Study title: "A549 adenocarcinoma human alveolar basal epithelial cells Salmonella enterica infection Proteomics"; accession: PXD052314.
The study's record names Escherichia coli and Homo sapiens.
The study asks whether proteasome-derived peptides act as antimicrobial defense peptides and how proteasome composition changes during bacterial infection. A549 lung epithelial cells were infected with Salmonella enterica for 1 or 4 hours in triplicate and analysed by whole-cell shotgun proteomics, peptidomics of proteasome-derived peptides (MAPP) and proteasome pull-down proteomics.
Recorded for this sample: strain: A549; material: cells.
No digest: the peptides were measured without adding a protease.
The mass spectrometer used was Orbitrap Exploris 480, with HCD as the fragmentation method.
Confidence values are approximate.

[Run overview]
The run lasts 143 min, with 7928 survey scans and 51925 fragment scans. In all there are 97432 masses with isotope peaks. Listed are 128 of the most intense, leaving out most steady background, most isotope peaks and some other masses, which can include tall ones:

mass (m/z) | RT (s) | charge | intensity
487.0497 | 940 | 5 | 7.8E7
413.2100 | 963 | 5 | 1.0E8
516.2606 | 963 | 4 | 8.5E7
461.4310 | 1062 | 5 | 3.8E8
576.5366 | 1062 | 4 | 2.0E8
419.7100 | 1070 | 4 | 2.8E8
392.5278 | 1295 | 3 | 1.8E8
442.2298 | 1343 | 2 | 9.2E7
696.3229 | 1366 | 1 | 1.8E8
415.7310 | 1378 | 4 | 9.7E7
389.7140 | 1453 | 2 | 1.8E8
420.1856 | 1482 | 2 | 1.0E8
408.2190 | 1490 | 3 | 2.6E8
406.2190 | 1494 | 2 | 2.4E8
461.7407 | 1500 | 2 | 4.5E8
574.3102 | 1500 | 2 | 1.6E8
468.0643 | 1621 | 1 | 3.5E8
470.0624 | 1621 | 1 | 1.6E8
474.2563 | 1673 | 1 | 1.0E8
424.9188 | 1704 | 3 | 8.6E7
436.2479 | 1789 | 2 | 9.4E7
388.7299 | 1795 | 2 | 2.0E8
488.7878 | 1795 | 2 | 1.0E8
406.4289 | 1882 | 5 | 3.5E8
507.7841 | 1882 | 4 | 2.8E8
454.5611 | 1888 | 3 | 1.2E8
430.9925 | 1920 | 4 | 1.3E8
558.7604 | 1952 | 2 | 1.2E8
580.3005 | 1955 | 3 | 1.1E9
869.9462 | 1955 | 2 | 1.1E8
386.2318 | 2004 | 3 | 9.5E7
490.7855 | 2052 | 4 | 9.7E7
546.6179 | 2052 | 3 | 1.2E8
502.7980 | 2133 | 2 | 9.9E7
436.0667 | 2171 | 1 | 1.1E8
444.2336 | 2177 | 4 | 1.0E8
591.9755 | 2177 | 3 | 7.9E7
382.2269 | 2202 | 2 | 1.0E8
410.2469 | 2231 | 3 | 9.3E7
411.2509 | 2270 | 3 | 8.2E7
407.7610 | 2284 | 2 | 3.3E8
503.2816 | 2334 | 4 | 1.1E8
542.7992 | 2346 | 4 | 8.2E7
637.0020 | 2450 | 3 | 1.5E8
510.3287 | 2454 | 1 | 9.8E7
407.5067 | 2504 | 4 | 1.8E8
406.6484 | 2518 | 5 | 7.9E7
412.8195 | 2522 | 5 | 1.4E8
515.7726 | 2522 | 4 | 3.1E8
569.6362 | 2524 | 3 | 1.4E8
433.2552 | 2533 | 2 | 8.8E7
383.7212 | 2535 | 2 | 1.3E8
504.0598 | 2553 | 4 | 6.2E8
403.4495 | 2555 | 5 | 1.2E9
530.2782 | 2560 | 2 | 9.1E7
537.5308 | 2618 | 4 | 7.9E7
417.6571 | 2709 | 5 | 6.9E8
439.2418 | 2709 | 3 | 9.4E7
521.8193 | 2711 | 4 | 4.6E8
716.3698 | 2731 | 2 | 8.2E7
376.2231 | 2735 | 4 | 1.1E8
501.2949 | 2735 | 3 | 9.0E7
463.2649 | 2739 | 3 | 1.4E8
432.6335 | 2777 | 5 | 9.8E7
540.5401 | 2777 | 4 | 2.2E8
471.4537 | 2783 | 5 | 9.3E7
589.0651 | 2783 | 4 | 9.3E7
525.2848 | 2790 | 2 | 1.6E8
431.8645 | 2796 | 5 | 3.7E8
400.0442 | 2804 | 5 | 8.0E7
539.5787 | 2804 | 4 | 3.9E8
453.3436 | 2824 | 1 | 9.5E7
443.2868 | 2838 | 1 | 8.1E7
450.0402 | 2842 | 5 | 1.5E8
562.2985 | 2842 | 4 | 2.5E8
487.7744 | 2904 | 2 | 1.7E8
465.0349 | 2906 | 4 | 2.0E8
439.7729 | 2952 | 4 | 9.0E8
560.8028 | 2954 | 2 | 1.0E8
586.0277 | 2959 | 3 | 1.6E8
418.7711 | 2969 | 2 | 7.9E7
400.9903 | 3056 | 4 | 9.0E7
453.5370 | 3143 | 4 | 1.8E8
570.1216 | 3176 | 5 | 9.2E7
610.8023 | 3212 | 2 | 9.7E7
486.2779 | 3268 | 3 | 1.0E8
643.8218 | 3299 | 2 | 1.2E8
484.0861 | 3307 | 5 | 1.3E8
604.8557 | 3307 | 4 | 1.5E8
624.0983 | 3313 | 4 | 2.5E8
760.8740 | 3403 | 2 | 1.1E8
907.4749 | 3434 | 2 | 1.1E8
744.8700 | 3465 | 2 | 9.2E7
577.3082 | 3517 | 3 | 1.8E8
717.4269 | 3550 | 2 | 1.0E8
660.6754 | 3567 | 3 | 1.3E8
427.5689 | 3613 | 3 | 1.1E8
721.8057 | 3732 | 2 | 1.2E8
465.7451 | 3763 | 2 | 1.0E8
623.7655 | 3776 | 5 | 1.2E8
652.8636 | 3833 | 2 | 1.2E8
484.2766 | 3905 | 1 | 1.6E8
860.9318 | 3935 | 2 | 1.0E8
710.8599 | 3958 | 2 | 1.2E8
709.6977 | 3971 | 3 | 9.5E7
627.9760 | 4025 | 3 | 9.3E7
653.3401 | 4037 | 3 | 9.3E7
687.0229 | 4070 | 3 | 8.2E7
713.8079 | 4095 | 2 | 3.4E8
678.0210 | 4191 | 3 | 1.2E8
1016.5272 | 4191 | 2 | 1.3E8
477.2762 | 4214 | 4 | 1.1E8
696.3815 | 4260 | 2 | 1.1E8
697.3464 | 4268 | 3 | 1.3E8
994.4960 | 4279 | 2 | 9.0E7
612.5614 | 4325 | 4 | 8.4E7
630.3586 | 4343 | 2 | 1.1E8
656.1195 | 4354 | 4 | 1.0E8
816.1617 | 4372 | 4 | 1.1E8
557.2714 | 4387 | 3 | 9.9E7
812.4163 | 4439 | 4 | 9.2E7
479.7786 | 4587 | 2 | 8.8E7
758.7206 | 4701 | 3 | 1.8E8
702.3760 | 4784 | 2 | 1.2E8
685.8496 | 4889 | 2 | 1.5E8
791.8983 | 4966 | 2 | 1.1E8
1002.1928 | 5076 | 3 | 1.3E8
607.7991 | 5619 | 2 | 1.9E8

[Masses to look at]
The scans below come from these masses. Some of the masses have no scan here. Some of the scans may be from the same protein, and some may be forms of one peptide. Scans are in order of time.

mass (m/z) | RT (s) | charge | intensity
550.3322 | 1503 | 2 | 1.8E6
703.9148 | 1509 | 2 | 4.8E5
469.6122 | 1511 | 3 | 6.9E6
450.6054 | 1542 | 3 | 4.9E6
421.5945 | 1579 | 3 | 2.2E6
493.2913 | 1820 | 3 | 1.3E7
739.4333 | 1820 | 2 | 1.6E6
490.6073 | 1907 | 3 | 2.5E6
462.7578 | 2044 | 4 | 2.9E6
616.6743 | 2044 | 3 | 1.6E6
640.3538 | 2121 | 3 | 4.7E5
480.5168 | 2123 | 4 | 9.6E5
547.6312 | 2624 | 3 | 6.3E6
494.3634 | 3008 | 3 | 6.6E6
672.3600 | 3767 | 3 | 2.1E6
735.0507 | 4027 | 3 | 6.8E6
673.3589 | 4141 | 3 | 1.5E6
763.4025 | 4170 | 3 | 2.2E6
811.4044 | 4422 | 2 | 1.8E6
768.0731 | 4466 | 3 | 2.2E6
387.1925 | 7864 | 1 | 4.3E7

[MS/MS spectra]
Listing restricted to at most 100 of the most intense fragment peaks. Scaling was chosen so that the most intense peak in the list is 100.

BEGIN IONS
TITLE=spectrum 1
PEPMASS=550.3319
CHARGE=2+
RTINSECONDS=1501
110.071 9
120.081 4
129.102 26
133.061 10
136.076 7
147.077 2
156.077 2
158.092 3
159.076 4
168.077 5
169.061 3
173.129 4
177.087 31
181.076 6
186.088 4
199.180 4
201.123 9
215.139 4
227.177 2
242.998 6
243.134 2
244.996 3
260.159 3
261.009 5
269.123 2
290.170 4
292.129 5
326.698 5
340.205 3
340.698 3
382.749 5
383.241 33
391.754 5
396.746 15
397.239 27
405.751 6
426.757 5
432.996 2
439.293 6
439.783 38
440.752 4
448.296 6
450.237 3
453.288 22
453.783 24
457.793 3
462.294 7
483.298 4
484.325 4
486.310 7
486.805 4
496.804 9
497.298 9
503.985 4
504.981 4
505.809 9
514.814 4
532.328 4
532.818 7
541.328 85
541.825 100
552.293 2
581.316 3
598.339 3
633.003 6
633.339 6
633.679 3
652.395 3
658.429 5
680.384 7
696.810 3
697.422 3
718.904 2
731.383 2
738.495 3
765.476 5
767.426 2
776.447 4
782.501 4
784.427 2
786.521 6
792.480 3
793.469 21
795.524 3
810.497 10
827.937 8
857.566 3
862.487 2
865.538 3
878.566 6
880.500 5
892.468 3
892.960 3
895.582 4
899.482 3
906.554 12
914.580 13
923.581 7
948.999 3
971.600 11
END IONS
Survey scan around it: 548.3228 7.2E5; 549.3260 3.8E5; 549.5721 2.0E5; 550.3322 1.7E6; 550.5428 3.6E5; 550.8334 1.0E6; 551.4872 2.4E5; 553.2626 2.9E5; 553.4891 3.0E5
Interpretation: QGGAKRVIISA (secure)
Protein: Glyceraldehyde-3-phosphate dehydrogenase (GAPDH, P04406)
Fragment assignments: a2 at 158.092; y2-H2O at 159.076; b2-H2O at 168.077; b2-NH3 at 169.061; int(IS-CO) at 173.129; y2 at 177.087; b2 at 186.088; int(II-CO) at 199.180; int(IS) at 201.123; int(II) at 227.177; y3 at 290.170; b7-H2O(2+) at 340.205; b7-NH3(2+) at 340.698; b8-H2O(2+) at 396.746; b8-NH3(2+) at 397.239; b8(2+) at 405.751; b9-H2O(2+) at 453.288; b9-NH3(2+) at 453.783; y9(2+) at 457.793; b9(2+) at 462.294; b10-H2O(2+) at 496.804; b10-NH3(2+) at 497.298; b10(2+) at 505.809; precursor-H2O(2+) at 541.328; precursor-NH3(2+) at 541.825; b6-NH3 at 581.316; b6 at 598.339; y6 at 658.429; b7-NH3 at 680.384; a8 at 782.501; y7 at 786.521; b8-H2O at 792.480; b8-NH3 at 793.469; b8 at 810.497; y8 at 857.566; a9 at 895.582; b9-NH3 at 906.554; y9 at 914.580; b9 at 923.581; y10 at 971.600

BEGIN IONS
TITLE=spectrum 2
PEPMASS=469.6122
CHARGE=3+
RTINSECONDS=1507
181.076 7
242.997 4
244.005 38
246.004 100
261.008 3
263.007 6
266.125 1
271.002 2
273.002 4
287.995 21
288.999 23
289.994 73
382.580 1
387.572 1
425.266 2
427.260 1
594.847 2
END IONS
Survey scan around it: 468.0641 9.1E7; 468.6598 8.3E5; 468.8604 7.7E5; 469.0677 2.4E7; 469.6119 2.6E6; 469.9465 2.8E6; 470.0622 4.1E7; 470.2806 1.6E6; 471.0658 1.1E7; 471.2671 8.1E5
Interpretation: GAHLQGGAKRVIIS (uncertain)
Protein: Glyceraldehyde-3-phosphate dehydrogenase (GAPDH, P04406), if the peptide is right
Fragment assignments: b3 at 266.125; b12(2+) at 594.847

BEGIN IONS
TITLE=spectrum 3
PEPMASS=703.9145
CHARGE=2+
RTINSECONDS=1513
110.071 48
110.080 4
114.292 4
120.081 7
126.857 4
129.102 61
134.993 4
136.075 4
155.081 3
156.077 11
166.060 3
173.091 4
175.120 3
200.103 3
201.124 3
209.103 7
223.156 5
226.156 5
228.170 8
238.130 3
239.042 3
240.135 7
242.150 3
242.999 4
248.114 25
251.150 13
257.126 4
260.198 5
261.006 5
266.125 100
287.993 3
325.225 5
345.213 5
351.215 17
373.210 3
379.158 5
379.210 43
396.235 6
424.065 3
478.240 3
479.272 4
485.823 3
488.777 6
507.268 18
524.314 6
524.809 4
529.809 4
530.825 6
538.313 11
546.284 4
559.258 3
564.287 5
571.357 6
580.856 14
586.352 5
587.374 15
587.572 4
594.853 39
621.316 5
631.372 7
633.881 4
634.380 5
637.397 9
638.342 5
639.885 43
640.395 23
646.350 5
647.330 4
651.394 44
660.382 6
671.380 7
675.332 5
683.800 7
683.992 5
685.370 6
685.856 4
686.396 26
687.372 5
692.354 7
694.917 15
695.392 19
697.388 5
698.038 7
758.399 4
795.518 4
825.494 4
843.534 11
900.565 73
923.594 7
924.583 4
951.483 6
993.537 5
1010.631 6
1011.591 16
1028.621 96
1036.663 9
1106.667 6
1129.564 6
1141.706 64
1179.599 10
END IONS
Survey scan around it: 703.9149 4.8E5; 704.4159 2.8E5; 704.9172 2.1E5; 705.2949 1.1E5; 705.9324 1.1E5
Interpretation: GAHLQGGAKRVIIS (secure)
Protein: Glyceraldehyde-3-phosphate dehydrogenase (GAPDH, P04406)
Fragment assignments: H immonium at 110.071; y2-H2O at 201.124; int(AH) at 209.103; int(HL-CO) at 223.156; a3 at 238.130; int(LQ) at 242.150; b3-H2O at 248.114; int(HL) at 251.150; b3 at 266.125; a4 at 351.215; b4 at 379.210; a5 at 479.272; b10(2+) at 488.777; b5 at 507.268; b11(2+) at 538.313; b6-H2O at 546.284; b6 at 564.287; y11(2+) at 571.357; b12(2+) at 594.853; b7 at 621.316; y12-NH3(2+) at 631.372; y12(2+) at 639.885; b13(2+) at 651.394; b8 at 692.354; precursor-H2O(2+) at 694.917; y8 at 843.534; y9 at 900.565; y10-NH3 at 1011.591; y10 at 1028.621; y11 at 1141.706

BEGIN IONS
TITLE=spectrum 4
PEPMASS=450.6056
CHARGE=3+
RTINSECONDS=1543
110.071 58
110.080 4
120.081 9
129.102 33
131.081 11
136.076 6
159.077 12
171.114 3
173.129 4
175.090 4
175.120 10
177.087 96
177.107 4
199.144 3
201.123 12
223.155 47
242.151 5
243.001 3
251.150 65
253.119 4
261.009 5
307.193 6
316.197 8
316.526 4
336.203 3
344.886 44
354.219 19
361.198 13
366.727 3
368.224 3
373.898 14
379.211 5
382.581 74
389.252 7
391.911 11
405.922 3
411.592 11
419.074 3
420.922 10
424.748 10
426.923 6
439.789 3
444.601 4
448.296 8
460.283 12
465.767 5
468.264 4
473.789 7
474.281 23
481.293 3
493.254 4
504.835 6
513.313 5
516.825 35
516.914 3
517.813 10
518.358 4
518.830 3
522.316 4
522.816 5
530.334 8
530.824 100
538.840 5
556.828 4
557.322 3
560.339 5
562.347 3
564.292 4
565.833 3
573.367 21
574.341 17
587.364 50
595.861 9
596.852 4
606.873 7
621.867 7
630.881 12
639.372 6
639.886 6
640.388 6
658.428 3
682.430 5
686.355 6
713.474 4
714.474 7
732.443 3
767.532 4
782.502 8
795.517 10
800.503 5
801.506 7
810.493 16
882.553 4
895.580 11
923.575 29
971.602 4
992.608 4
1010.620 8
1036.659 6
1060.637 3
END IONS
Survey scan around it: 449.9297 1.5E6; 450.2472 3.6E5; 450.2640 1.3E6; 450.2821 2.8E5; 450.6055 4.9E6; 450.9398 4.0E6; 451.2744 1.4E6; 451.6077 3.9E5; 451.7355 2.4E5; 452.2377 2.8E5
Compared with scan 1, this peptide measures about 250.15 Da heavier. Shared peaks include scan 1's y2, y6 and y10. Shifted by that mass, divided by the ion's charge: scan 1's b8 to 1060.637 (b10 here), b8(2+) to 530.824 (b10(2+) here), b9(2+) to 587.364 (b11(2+) here), b10(2+) to 630.881 (b12(2+) here).
Interpretation: HLQGGAKRVIISA (secure)
Protein: Glyceraldehyde-3-phosphate dehydrogenase (GAPDH, P04406)
Fragment assignments: H immonium at 110.071; y2-H2O at 159.077; int(IS-CO) at 173.129; y2 at 177.087; int(IS) at 201.123; a2 at 223.155; int(LQ) at 242.151; b2 at 251.150; b3-H2O at 361.198; b3 at 379.211; b8(2+) at 424.748; precursor-H2O(3+) at 444.601; b9-NH3(2+) at 465.767; b9(2+) at 474.281; b5 at 493.254; b10-NH3(2+) at 522.316; b10(2+) at 530.824; b6 at 564.292; b11(2+) at 587.364; y12(2+) at 606.873; b12(2+) at 630.881; y6 at 658.428; y10 at 971.602; b10 at 1060.637

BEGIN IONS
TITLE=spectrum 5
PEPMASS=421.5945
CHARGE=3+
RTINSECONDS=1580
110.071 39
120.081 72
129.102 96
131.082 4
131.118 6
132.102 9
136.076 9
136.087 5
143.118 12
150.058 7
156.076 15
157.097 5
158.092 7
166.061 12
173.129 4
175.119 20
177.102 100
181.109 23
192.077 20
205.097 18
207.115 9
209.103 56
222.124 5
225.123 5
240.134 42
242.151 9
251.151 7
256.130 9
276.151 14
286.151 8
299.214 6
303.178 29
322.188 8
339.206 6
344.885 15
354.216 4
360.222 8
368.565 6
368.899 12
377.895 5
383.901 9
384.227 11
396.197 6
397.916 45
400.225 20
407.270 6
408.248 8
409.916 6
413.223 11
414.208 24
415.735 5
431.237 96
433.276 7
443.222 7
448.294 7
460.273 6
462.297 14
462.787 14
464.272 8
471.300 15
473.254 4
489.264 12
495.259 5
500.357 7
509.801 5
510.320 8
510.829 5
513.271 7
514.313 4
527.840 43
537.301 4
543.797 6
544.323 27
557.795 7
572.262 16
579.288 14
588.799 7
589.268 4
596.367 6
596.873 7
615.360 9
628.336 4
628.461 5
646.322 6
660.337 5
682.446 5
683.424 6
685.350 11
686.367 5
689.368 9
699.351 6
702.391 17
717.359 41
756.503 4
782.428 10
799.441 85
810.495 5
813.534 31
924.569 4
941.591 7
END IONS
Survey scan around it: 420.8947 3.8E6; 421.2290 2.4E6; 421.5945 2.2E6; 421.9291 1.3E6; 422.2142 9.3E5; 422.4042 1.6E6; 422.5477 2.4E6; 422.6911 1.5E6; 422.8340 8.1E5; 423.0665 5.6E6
Interpretation: AHLQGGAKRVII (secure)
Protein: Glyceraldehyde-3-phosphate dehydrogenase (GAPDH, P04406)
Fragment assignments: H immonium at 110.071; y1 at 132.102; a2 at 181.109; b2 at 209.103; b3 at 322.188; y11(3+) at 397.916; y8(2+) at 407.270; y9-NH3(2+) at 462.787; y9(2+) at 471.300; b5-H2O at 489.264; y4 at 500.357; b10(2+) at 509.801; y10(2+) at 527.840; y11(2+) at 596.367; y11(2+)+i at 596.873; y8 at 813.534; y9-NH3 at 924.569; y9 at 941.591
Probably mixed in: SARTYLERHM/3 at m/z 421.88, with y1 at 150.058; y3 at 443.222; y4 at 572.262; b5 at 579.288; y5 at 685.350

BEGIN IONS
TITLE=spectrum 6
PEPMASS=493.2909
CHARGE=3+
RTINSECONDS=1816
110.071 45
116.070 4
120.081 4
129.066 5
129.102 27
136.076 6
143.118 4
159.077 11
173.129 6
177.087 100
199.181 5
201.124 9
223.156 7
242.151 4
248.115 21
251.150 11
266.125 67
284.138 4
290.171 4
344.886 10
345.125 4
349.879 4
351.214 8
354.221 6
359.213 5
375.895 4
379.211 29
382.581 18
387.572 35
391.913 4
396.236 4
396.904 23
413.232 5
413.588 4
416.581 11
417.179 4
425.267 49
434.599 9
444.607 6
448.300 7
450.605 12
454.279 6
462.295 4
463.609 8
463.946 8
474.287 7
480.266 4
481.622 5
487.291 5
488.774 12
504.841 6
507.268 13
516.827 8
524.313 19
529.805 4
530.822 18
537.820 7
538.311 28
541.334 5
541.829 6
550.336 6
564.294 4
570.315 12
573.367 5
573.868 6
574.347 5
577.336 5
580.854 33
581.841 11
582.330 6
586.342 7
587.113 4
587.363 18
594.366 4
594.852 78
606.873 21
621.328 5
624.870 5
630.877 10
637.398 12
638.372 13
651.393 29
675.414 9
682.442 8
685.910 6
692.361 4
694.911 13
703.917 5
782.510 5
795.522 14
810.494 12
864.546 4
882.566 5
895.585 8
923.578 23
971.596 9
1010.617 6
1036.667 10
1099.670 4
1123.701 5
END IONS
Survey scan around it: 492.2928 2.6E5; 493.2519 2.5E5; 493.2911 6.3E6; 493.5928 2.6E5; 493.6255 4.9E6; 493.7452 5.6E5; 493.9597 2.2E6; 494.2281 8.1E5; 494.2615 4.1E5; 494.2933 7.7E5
Compared with scan 3, this peptide measures about 71.04 Da heavier. Recurring here: scan 3's b4, b5, b6, b8, b10(2+), b11(2+), b12(2+) and b13(2+). Shifted by that mass, divided by the ion's charge: scan 3's y9 to 971.596 (y10 here), y10 to 1099.670 (y11 here), y11(2+) to 606.873 (y12(2+) here), y12(2+) to 675.414 (y13(2+) here).
Interpretation: GAHLQGGAKRVIISA (secure)
Protein: Glyceraldehyde-3-phosphate dehydrogenase (GAPDH, P04406)
Fragment assignments: H immonium at 110.071; b2 at 129.066; y2-H2O at 159.077; int(IS-CO) at 173.129; y2 at 177.087; int(IS) at 201.124; int(HL-CO) at 223.156; int(LQ) at 242.151; b3-H2O at 248.115; int(HL) at 251.150; b3 at 266.125; y3 at 290.171; a4 at 351.214; b4 at 379.211; y13(3+) at 450.605; y14(3+) at 474.287; b10-NH3(2+) at 480.266; precursor-H2O(3+) at 487.291; b10(2+) at 488.774; b5 at 507.268; b11-NH3(2+) at 529.805; b11(2+) at 538.311; y11-H2O(2+) at 541.334; y11-NH3(2+) at 541.829; y11(2+) at 550.336; b6 at 564.294; b12-NH3(2+) at 586.342; b12(2+) at 594.852; y12(2+) at 606.873; b13(2+) at 651.393; y13(2+) at 675.414; b14-H2O(2+) at 685.910; b8 at 692.361; b14(2+) at 694.911; y10 at 971.596; y11 at 1099.670

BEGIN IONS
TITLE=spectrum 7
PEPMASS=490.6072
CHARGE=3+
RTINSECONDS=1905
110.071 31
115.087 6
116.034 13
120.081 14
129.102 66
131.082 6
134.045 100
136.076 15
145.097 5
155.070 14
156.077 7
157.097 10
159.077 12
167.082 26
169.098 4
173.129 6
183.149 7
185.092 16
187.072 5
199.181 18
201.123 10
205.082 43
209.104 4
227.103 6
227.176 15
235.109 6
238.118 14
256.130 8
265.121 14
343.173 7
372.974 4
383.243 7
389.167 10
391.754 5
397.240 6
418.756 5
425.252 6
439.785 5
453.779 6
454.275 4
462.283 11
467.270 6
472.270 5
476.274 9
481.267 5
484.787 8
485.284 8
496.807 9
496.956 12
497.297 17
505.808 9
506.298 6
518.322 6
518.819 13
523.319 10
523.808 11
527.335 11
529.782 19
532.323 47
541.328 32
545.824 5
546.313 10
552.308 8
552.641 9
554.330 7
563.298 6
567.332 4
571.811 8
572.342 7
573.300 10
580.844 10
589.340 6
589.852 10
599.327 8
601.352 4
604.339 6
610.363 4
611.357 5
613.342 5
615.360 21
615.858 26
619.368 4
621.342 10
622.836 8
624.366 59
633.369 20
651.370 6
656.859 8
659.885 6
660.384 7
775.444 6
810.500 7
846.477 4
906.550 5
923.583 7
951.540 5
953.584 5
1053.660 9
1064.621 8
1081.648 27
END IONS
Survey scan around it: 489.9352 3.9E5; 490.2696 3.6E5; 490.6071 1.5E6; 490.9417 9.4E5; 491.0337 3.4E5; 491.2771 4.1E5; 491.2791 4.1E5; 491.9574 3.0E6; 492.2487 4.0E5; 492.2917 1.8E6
Compared with scan 1, the neutral mass is about 370.15 Da heavier. Recurring here: scan 1's b8, b9 and b10(2+).
Interpretation: QGGAKRVIISAPSAD (secure)
Protein: Glyceraldehyde-3-phosphate dehydrogenase (GAPDH, P04406)
Fragment assignments: y1-H2O at 116.034; y1 at 134.045; y2-H2O at 187.072; y2 at 205.082; int(SAP-H2O) at 238.118; int(SAP) at 256.130; y4 at 389.167; b8-NH3(2+) at 397.240; b9-NH3(2+) at 453.779; b10-H2O(2+) at 496.807; b10-NH3(2+) at 497.297; b10(2+) at 505.808; b11-H2O(2+) at 532.323; b11(2+) at 541.328; b12-H2O(2+) at 580.844; b12(2+) at 589.852; b13-H2O(2+) at 624.366; b13(2+) at 633.369; b14-H2O(2+) at 659.885; b14-H2O(2+)+i at 660.384; b8 at 810.500; b9-NH3 at 906.550; b9 at 923.583; a11 at 1053.660; b11-NH3 at 1064.621; b11 at 1081.648

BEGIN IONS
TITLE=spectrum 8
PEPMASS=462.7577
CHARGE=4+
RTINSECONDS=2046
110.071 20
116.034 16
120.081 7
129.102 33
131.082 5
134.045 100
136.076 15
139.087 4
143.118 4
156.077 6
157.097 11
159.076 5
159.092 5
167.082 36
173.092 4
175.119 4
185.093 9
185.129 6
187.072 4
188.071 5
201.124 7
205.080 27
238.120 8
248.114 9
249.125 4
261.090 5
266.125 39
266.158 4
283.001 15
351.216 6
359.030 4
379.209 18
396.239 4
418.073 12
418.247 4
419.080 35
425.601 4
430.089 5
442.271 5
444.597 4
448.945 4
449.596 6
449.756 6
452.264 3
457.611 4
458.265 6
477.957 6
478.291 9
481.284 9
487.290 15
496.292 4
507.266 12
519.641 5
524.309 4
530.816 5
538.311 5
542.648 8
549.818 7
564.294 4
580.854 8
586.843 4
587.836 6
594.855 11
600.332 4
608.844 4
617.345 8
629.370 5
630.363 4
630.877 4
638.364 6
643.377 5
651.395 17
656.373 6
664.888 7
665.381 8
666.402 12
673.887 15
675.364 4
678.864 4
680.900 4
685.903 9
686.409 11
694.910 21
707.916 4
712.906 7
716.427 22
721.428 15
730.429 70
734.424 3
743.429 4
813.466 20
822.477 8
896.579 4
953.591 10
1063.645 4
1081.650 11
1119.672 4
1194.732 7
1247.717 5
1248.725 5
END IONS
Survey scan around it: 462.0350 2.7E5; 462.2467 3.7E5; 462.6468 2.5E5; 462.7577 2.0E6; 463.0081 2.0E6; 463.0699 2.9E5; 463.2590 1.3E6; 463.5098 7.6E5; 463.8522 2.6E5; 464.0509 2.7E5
Against scan 6, the neutral mass is about 370.15 Da heavier. Recurring here: scan 6's b3, b4, b5, b6, b11(2+), b12(2+), b13(2+) and b14(2+).
Interpretation: GAHLQGGAKRVIISAPSAD (secure)
Protein: Glyceraldehyde-3-phosphate dehydrogenase (GAPDH, P04406)
Fragment assignments: H immonium at 110.071; y1-H2O at 116.034; int(SA-CO) at 131.082; y1 at 134.045; int(PS-CO) at 157.097; int(SA) at 159.076; int(PS-H2O) at 167.082; int(PS) at 185.093; y2-H2O at 187.072; int(IS) at 201.124; y2 at 205.080; b3-H2O at 248.114; b3 at 266.125; a4 at 351.216; b4 at 379.209; b15(3+) at 487.290; b5 at 507.266; b16(3+) at 519.641; b11(2+) at 538.311; b6 at 564.294; b12(2+) at 594.855; b13(2+) at 651.395; b14-H2O(2+) at 685.903; b14-H2O(2+)+i at 686.409; b14(2+) at 694.910; b15-H2O(2+) at 721.428; b15(2+) at 730.429; b17-H2O(2+) at 813.466; b17(2+) at 822.477

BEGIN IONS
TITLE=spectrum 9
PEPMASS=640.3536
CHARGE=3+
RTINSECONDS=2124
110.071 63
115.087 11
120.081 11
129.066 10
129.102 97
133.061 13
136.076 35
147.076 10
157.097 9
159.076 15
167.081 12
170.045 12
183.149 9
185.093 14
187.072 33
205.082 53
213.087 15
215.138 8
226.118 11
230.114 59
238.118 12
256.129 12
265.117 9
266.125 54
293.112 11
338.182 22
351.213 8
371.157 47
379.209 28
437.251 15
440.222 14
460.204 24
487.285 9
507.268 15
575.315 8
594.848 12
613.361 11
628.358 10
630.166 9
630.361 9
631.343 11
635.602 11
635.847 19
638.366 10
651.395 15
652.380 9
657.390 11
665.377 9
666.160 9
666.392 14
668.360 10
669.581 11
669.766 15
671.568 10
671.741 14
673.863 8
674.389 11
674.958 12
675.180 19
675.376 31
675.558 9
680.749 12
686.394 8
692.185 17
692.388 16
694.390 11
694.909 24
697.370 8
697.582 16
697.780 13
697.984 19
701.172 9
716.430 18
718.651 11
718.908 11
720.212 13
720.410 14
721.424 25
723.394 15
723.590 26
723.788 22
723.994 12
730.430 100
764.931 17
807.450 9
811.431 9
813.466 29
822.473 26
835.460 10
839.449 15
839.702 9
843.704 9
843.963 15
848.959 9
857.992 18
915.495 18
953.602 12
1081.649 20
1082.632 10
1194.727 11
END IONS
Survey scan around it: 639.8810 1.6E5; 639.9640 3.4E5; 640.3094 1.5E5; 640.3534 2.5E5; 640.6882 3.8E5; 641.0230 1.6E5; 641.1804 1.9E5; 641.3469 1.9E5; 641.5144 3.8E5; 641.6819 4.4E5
Compared with scan 8, this peptide measures about 71.04 Da heavier. The peaks in common include that scan's b3, b4, b5, b12(2+), b13(2+), b14(2+), b15(2+) and b17(2+). Shifted by that mass: scan 8's y1 to 205.082 (y2 here).
Interpretation: GAHLQGGAKRVIISAPSADA (secure)
Protein: Glyceraldehyde-3-phosphate dehydrogenase (GAPDH, P04406)
Fragment assignments: H immonium at 110.071; b2 at 129.066; y2-H2O at 187.072; y2 at 205.082; int(SAP-H2O) at 238.118; int(SAP) at 256.129; b3 at 266.125; a4 at 351.213; int(PSAD) at 371.157; b4 at 379.209; y5 at 460.204; b5 at 507.268; b12(2+) at 594.848; b13(2+) at 651.395; b14-NH3(2+) at 686.394; b14(2+) at 694.909; b15-H2O(2+) at 721.424; b15(2+) at 730.430; b17-H2O(2+) at 813.466; b17(2+) at 822.473; b18(2+) at 857.992; b19(2+) at 915.495

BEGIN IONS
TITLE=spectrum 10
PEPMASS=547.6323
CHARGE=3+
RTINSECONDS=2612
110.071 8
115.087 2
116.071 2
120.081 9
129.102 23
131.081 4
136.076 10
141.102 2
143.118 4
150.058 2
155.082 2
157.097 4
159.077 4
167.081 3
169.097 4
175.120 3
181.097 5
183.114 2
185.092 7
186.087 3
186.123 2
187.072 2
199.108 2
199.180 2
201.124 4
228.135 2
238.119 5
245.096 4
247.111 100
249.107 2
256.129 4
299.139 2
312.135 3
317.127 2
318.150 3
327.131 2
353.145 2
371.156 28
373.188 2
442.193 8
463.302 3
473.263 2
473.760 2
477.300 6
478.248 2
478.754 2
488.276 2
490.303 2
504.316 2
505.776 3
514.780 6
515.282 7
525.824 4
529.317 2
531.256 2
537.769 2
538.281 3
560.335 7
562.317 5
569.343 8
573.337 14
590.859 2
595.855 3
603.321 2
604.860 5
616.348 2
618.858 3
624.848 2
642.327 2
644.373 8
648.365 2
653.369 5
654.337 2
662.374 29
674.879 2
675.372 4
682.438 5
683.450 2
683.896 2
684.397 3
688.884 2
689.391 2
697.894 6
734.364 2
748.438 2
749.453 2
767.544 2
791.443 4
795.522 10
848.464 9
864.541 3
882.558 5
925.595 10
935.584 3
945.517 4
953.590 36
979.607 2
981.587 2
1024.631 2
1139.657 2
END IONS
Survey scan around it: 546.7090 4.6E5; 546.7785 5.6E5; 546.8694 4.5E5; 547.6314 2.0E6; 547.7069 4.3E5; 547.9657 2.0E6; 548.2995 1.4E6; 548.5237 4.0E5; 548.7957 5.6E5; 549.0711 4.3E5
Interpretation: GGAKRVIISAPSADAPM (secure)
Protein: Glyceraldehyde-3-phosphate dehydrogenase (GAPDH, P04406)
Fragment assignments: int(SA-CO) at 131.081; int(AP-CO) at 141.102; y1 at 150.058; int(PS-CO) at 157.097; int(SA) at 159.077; int(PS-H2O) at 167.081; int(AP) at 169.097; int(IS-H2O) at 183.114; int(PS) at 185.092; b3 at 186.087; int(AD) at 187.072; int(IS) at 201.124; int(SAP-H2O) at 238.119; y2 at 247.111; int(SAP) at 256.129; y3 at 318.150; int(PSAD) at 371.156; int(PSADA) at 442.193; b10(2+) at 477.300; b11(2+) at 525.824; b12-H2O(2+) at 560.335; b13-H2O(2+) at 595.855; b13(2+) at 604.860; b14-H2O(2+) at 653.369; b14(2+) at 662.374; b7 at 682.438; b15-H2O(2+) at 688.884; b15-H2O(2+)+i at 689.391; b15(2+) at 697.894; b8 at 795.522; b9-H2O at 864.541; b9 at 882.558; a10 at 925.595; b10-H2O at 935.584; b10 at 953.590
Probably mixed in: M(+15.99)PGFAPLTSR/2 at m/z 546.78, with y1 at 175.120; b2 at 245.096; y5 at 573.337; y6 at 644.373; y7 at 791.443; y8 at 848.464; y9 at 945.517

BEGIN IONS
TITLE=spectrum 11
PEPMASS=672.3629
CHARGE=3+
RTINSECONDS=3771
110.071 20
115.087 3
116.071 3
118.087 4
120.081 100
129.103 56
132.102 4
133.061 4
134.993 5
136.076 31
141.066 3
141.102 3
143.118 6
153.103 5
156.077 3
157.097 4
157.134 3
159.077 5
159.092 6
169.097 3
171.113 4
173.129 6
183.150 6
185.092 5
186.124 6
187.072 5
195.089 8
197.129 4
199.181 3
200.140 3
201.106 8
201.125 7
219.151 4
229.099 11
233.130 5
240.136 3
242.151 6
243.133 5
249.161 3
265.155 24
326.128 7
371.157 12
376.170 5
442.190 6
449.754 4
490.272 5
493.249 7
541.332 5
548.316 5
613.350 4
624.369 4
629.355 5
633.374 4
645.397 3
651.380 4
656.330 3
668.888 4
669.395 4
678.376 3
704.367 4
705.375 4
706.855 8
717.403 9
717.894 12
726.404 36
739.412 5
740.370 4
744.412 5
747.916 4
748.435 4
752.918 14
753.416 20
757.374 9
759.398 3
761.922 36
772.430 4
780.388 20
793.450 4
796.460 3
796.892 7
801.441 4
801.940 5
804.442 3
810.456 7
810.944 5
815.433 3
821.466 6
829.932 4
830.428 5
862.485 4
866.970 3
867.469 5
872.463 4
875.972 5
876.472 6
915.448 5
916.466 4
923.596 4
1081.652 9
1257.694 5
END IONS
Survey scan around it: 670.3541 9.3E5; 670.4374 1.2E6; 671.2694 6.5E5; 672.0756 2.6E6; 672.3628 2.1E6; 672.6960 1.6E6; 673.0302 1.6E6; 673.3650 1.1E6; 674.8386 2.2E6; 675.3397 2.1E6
Against scan 7, the neutral mass is about 545.27 Da heavier. Recurring here: scan 7's b11, b11(2+) and b13(2+).
Interpretation: QGGAKRVIISAPSADAPMFV (probable)
Protein: Glyceraldehyde-3-phosphate dehydrogenase (GAPDH, P04406)
Fragment assignments: y1 at 118.087; F immonium at 120.081; y2 at 265.155; int(PSAD) at 371.157; int(PMF) at 376.170; y4 at 493.249; b11(2+) at 541.332; b13-H2O(2+) at 624.369; b13(2+) at 633.374; b14(2+) at 668.888; b14(2+)+i at 669.395; b15-H2O(2+) at 717.403; b15-NH3(2+) at 717.894; b15(2+) at 726.404; b16-H2O(2+) at 752.918; b16-NH3(2+) at 753.416; b16(2+) at 761.922; b17-H2O(2+) at 801.441; b17-NH3(2+) at 801.940; b17(2+) at 810.456; b18-H2O(2+) at 866.970; b18-NH3(2+) at 867.469; b18(2+) at 875.972; b18(2+)+i at 876.472; b11 at 1081.652

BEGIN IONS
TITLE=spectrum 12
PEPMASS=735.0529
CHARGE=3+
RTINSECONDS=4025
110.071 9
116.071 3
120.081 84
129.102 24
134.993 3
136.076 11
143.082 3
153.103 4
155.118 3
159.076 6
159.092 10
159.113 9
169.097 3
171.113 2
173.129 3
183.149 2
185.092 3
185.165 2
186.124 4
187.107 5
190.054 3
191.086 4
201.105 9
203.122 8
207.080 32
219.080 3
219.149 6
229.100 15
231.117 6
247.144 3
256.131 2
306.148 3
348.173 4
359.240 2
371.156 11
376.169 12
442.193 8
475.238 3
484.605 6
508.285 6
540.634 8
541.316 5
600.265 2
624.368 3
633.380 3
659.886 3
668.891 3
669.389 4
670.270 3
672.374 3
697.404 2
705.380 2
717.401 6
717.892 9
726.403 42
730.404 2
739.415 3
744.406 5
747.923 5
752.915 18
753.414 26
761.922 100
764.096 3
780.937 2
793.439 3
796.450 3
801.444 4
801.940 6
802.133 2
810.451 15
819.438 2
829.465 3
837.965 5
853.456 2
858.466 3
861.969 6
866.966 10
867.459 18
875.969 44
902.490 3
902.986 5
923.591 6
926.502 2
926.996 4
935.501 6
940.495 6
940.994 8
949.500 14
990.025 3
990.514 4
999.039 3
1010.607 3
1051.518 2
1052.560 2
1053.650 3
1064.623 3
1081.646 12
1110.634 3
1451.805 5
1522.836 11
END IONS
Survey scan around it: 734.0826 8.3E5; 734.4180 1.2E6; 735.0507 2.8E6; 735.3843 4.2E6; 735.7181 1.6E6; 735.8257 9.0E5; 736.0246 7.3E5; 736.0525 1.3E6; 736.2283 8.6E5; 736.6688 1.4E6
Compared with scan 11, this peptide measures about 188.07 Da heavier. The peaks in common include scan 11's b11, b13(2+), b14(2+), b15(2+), b16(2+), b17(2+) and b18(2+). Shifted by that mass: scan 11's y1 to 306.148 (y3 here).
Interpretation: QGGAKRVIISAPSADAPMFVMG (secure)
Protein: Glyceraldehyde-3-phosphate dehydrogenase (GAPDH, P04406)
Fragment assignments: F immonium at 120.081; int(SA) at 159.076; int(AP) at 169.097; int(PS) at 185.092; int(PM-CO) at 201.105; int(VM-CO) at 203.122; y2 at 207.080; int(FV-CO) at 219.149; int(PM) at 229.100; int(VM) at 231.117; int(FV) at 247.144; int(SAP) at 256.131; y3 at 306.148; int(PSAD) at 371.156; int(PMF) at 376.169; int(PSADA) at 442.193; int(PMFV) at 475.238; b13-H2O(2+) at 624.368; b13(2+) at 633.380; b14-H2O(2+) at 659.886; b14(2+) at 668.891; b14(2+)+i at 669.389; b7 at 697.404; b15-H2O(2+) at 717.401; b15-NH3(2+) at 717.892; b15(2+) at 726.403; b16-H2O(2+) at 752.915; b16-NH3(2+) at 753.414; b16(2+) at 761.922; b17-H2O(2+) at 801.444; b17-NH3(2+) at 801.940; b17(2+) at 810.451; b18-H2O(2+) at 866.966; b18-NH3(2+) at 867.459; b18(2+) at 875.969; b9 at 923.591; b19-H2O(2+) at 940.495; b19-NH3(2+) at 940.994; b19(2+) at 949.500; b20-H2O(2+) at 990.025; b20-NH3(2+) at 990.514; b20(2+) at 999.039; b10 at 1010.607; a11 at 1053.650; b11-NH3 at 1064.623; b11 at 1081.646; b15 at 1451.805; b16 at 1522.836

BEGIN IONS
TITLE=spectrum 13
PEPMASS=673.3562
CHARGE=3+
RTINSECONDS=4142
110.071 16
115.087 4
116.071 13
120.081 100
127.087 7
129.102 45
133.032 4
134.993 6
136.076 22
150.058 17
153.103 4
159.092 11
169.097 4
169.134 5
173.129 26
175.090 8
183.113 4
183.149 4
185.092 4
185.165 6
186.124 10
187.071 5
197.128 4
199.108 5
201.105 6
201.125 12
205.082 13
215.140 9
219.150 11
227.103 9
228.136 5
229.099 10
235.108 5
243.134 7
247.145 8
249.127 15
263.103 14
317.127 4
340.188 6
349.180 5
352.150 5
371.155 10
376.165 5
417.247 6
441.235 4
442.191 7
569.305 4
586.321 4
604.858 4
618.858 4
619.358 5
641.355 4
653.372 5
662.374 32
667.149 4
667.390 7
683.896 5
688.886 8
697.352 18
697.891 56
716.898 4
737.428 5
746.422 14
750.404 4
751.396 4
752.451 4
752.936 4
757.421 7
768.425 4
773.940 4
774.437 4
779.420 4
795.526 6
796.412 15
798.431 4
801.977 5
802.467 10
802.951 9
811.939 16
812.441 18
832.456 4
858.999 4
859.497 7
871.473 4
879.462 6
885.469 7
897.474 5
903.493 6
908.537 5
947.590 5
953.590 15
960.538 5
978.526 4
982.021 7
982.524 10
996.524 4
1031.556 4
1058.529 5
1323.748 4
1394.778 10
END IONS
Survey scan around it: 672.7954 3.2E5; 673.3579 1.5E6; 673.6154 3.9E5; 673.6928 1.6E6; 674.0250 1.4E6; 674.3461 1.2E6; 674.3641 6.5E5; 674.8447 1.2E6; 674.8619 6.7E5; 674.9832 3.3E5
Relative to scan 10, the neutral mass is about 377.17 Da heavier. Recurring here: scan 10's b8, b10, b13(2+), b14(2+), b15(2+) and y1.
Interpretation: GGAKRVIISAPSADAPMFVM (probable)
Protein: Glyceraldehyde-3-phosphate dehydrogenase (GAPDH, P04406)
Fragment assignments: F immonium at 120.081; y1 at 150.058; y2 at 249.127; int(PSAD) at 371.155; int(PSADA) at 442.191; b13(2+) at 604.858; b14-H2O(2+) at 653.372; b14(2+) at 662.374; b15-H2O(2+) at 688.886; b15(2+) at 697.891; b16(2+) at 746.422; b8 at 795.526; b17(2+) at 811.939; b17(2+)+i at 812.441; b18(2+) at 885.469; b10 at 953.590; b14 at 1323.748; b15 at 1394.778

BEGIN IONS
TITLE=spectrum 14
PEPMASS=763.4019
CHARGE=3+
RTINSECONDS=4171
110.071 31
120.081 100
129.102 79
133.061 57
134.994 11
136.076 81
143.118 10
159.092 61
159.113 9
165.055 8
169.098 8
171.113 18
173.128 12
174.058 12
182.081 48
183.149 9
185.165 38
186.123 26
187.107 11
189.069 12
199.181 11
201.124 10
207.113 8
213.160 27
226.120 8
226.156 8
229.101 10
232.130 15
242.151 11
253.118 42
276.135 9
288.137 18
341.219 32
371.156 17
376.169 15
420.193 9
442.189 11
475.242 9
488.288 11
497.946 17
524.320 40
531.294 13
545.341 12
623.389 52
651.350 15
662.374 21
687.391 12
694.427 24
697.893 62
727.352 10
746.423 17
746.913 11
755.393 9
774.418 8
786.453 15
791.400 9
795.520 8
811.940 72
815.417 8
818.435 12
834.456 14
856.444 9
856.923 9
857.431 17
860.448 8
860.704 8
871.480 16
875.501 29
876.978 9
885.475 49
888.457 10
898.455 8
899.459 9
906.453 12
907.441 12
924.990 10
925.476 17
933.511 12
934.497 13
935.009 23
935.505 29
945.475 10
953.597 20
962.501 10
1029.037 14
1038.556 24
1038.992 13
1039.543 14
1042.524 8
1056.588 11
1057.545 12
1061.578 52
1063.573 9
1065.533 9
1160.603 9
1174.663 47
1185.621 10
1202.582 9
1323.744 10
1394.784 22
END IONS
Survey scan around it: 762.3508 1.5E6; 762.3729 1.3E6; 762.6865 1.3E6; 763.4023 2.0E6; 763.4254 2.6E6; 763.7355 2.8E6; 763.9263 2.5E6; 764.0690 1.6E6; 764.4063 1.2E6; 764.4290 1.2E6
Compared with scan 13, the neutral mass is about 270.14 Da heavier. Shared peaks include that scan's b10, b14, b14(2+), b15, b15(2+), b16(2+), b17(2+) and b18(2+). Moved by the same mass: scan 13's y1 to 420.193 (y4 here).
Interpretation: GGAKRVIISAPSADAPMFVMGVN (probable)
Protein: Glyceraldehyde-3-phosphate dehydrogenase (GAPDH, P04406)
Fragment assignments: F immonium at 120.081; y1 at 133.061; y2 at 232.130; int(VMG) at 288.137; int(PSAD) at 371.156; int(PMF) at 376.169; y4 at 420.193; int(PMFV) at 475.242; b14(2+) at 662.374; b15(2+) at 697.893; b16(2+) at 746.423; b8 at 795.520; b17(2+) at 811.940; b18(2+) at 885.475; b19(2+) at 935.009; b19(2+)+i at 935.505; b10 at 953.597; b21(2+) at 1029.037; b14 at 1323.744; b15 at 1394.784
Probably mixed in: VLQFYPKANIVAY/2 at m/z 763.42, with y1 at 182.081; b2 at 213.160; y2 at 253.118; b3 at 341.219; b4 at 488.288; b5 at 651.350; y8 at 875.501; b9 at 1061.578; b10 at 1174.663

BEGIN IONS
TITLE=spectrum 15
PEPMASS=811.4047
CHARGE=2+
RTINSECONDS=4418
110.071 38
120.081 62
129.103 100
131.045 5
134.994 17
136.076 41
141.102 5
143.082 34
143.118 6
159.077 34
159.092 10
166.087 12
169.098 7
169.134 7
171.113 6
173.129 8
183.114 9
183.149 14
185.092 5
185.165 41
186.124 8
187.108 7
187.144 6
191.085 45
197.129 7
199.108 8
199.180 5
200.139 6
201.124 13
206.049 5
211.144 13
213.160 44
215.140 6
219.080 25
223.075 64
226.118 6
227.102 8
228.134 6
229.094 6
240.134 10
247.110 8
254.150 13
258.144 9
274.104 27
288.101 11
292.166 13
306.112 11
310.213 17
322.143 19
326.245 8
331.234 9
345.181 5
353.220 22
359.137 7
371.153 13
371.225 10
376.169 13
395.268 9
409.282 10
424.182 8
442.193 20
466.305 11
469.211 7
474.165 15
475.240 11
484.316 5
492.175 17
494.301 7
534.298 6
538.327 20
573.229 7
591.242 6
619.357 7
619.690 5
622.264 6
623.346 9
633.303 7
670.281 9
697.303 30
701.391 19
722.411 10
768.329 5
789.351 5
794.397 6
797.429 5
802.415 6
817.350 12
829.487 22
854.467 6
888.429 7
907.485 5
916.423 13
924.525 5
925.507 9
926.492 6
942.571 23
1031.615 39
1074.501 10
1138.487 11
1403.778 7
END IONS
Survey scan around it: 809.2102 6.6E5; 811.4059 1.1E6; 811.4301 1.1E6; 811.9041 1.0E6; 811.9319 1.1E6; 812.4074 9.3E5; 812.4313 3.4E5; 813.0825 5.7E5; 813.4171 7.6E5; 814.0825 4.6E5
Interpretation: VIISAPSADAPMFVM(+15.99)G (secure)
Protein: Glyceraldehyde-3-phosphate dehydrogenase (GAPDH, P04406)
Fragment assignments: F immonium at 120.081; y2-CH4SO at 159.077; a2 at 185.165; b2 at 213.160; y2 at 223.075; y3-CH4SO at 258.144; int(SAD) at 274.104; y3 at 322.143; b3 at 326.245; int(PMF) at 376.169; b4-H2O at 395.268; int(PSADA) at 442.193; b5-H2O at 466.305; y4 at 469.211; int(PMFV) at 475.240; b5 at 484.316; y6 at 697.303; y7 at 768.329; b9 at 854.467; b10-H2O at 907.485; b10 at 925.507; y11-CH4SO at 1074.501; y11 at 1138.487
Probably mixed in: SMSADVPLVVEYKIA/2 at m/z 811.43, with b2 at 219.080; b3 at 306.112; y3 at 331.234; b5 at 492.175; y4 at 494.301; b6 at 591.242; y6 at 722.411; y9 at 1031.615; y13 at 1403.778

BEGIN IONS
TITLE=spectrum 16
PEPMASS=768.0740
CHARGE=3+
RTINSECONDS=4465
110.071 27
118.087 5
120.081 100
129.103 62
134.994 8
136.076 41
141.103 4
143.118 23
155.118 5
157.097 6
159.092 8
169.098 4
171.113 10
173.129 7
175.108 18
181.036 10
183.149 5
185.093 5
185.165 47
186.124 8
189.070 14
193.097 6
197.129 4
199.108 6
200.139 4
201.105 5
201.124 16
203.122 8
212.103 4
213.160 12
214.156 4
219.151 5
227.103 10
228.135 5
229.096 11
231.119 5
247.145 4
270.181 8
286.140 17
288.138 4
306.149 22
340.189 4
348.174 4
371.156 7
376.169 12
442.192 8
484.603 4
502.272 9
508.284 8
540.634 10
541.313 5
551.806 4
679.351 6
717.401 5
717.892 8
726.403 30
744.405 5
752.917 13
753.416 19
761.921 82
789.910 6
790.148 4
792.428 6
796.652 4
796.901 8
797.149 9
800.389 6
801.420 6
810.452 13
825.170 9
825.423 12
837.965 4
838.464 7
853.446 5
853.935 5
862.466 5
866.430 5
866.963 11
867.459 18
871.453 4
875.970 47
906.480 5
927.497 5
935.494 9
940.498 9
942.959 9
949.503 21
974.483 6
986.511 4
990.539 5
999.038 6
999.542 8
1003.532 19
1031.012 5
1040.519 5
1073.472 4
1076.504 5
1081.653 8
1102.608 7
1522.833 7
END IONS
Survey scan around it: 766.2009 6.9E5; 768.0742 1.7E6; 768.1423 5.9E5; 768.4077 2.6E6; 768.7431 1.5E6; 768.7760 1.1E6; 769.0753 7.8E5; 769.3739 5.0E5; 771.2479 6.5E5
Against scan 12, this peptide measures about 99.06 Da heavier. The peaks in common include that scan's b11, b15(2+), b16, b16(2+), b17(2+), b18(2+), b19(2+) and b20(2+). Moved by the same mass: that scan's y2 to 306.149 (y3 here).
Interpretation: QGGAKRVIISAPSADAPMFVMGV (probable)
Protein: Glyceraldehyde-3-phosphate dehydrogenase (GAPDH, P04406)
Fragment assignments: y1 at 118.087; F immonium at 120.081; y2-H2O at 157.097; y2 at 175.108; y3-H2O at 288.138; y3 at 306.149; int(PSAD) at 371.156; int(PMF) at 376.169; int(PSADA) at 442.192; b15-H2O(2+) at 717.401; b15-NH3(2+) at 717.892; b15(2+) at 726.403; b16-H2O(2+) at 752.917; b16-NH3(2+) at 753.416; b16(2+) at 761.921; b17(2+) at 810.452; b18-H2O(2+) at 866.963; b18-NH3(2+) at 867.459; b18(2+) at 875.970; b19-H2O(2+) at 940.498; b19(2+) at 949.503; b20(2+) at 999.038; b20(2+)+i at 999.542; b11 at 1081.653; b16 at 1522.833

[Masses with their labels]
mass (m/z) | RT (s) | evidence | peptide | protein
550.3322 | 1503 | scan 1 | QGGAKRVIISA | GAPDH
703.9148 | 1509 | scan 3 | GAHLQGGAKRVIIS | GAPDH
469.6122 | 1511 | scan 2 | GAHLQGGAKRVIIS (uncertain) | GAPDH, if the peptide is right
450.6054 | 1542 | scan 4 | HLQGGAKRVIISA | GAPDH
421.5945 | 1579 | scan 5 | AHLQGGAKRVII | GAPDH
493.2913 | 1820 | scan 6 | GAHLQGGAKRVIISA | GAPDH
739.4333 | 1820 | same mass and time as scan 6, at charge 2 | GAHLQGGAKRVIISA | GAPDH
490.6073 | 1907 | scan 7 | QGGAKRVIISAPSAD | GAPDH
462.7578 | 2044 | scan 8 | GAHLQGGAKRVIISAPSAD | GAPDH
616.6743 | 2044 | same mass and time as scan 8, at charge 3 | GAHLQGGAKRVIISAPSAD | GAPDH
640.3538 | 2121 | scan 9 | GAHLQGGAKRVIISAPSADA | GAPDH
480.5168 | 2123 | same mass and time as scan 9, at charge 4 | GAHLQGGAKRVIISAPSADA | GAPDH
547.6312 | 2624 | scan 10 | GGAKRVIISAPSADAPM | GAPDH
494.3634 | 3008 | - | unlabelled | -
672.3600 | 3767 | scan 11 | QGGAKRVIISAPSADAPMFV | GAPDH
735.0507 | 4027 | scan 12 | QGGAKRVIISAPSADAPMFVMG | GAPDH
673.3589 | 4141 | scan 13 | GGAKRVIISAPSADAPMFVM | GAPDH
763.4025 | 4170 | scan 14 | GGAKRVIISAPSADAPMFVMGVN | GAPDH
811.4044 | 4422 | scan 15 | VIISAPSADAPMFVM(+15.99)G | GAPDH
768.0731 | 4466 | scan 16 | QGGAKRVIISAPSADAPMFVMGV | GAPDH
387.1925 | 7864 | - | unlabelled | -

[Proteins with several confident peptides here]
- Scans 1, 3, 4, 5, 6, 7, 8, 9, 10, 11, 12, 13, 14, 15 and 16: 15 peptides of Glyceraldehyde-3-phosphate dehydrogenase (GAPDH, P04406). These scans cover residues 109-136 of its 335 residues. Scan 2 may belong here too.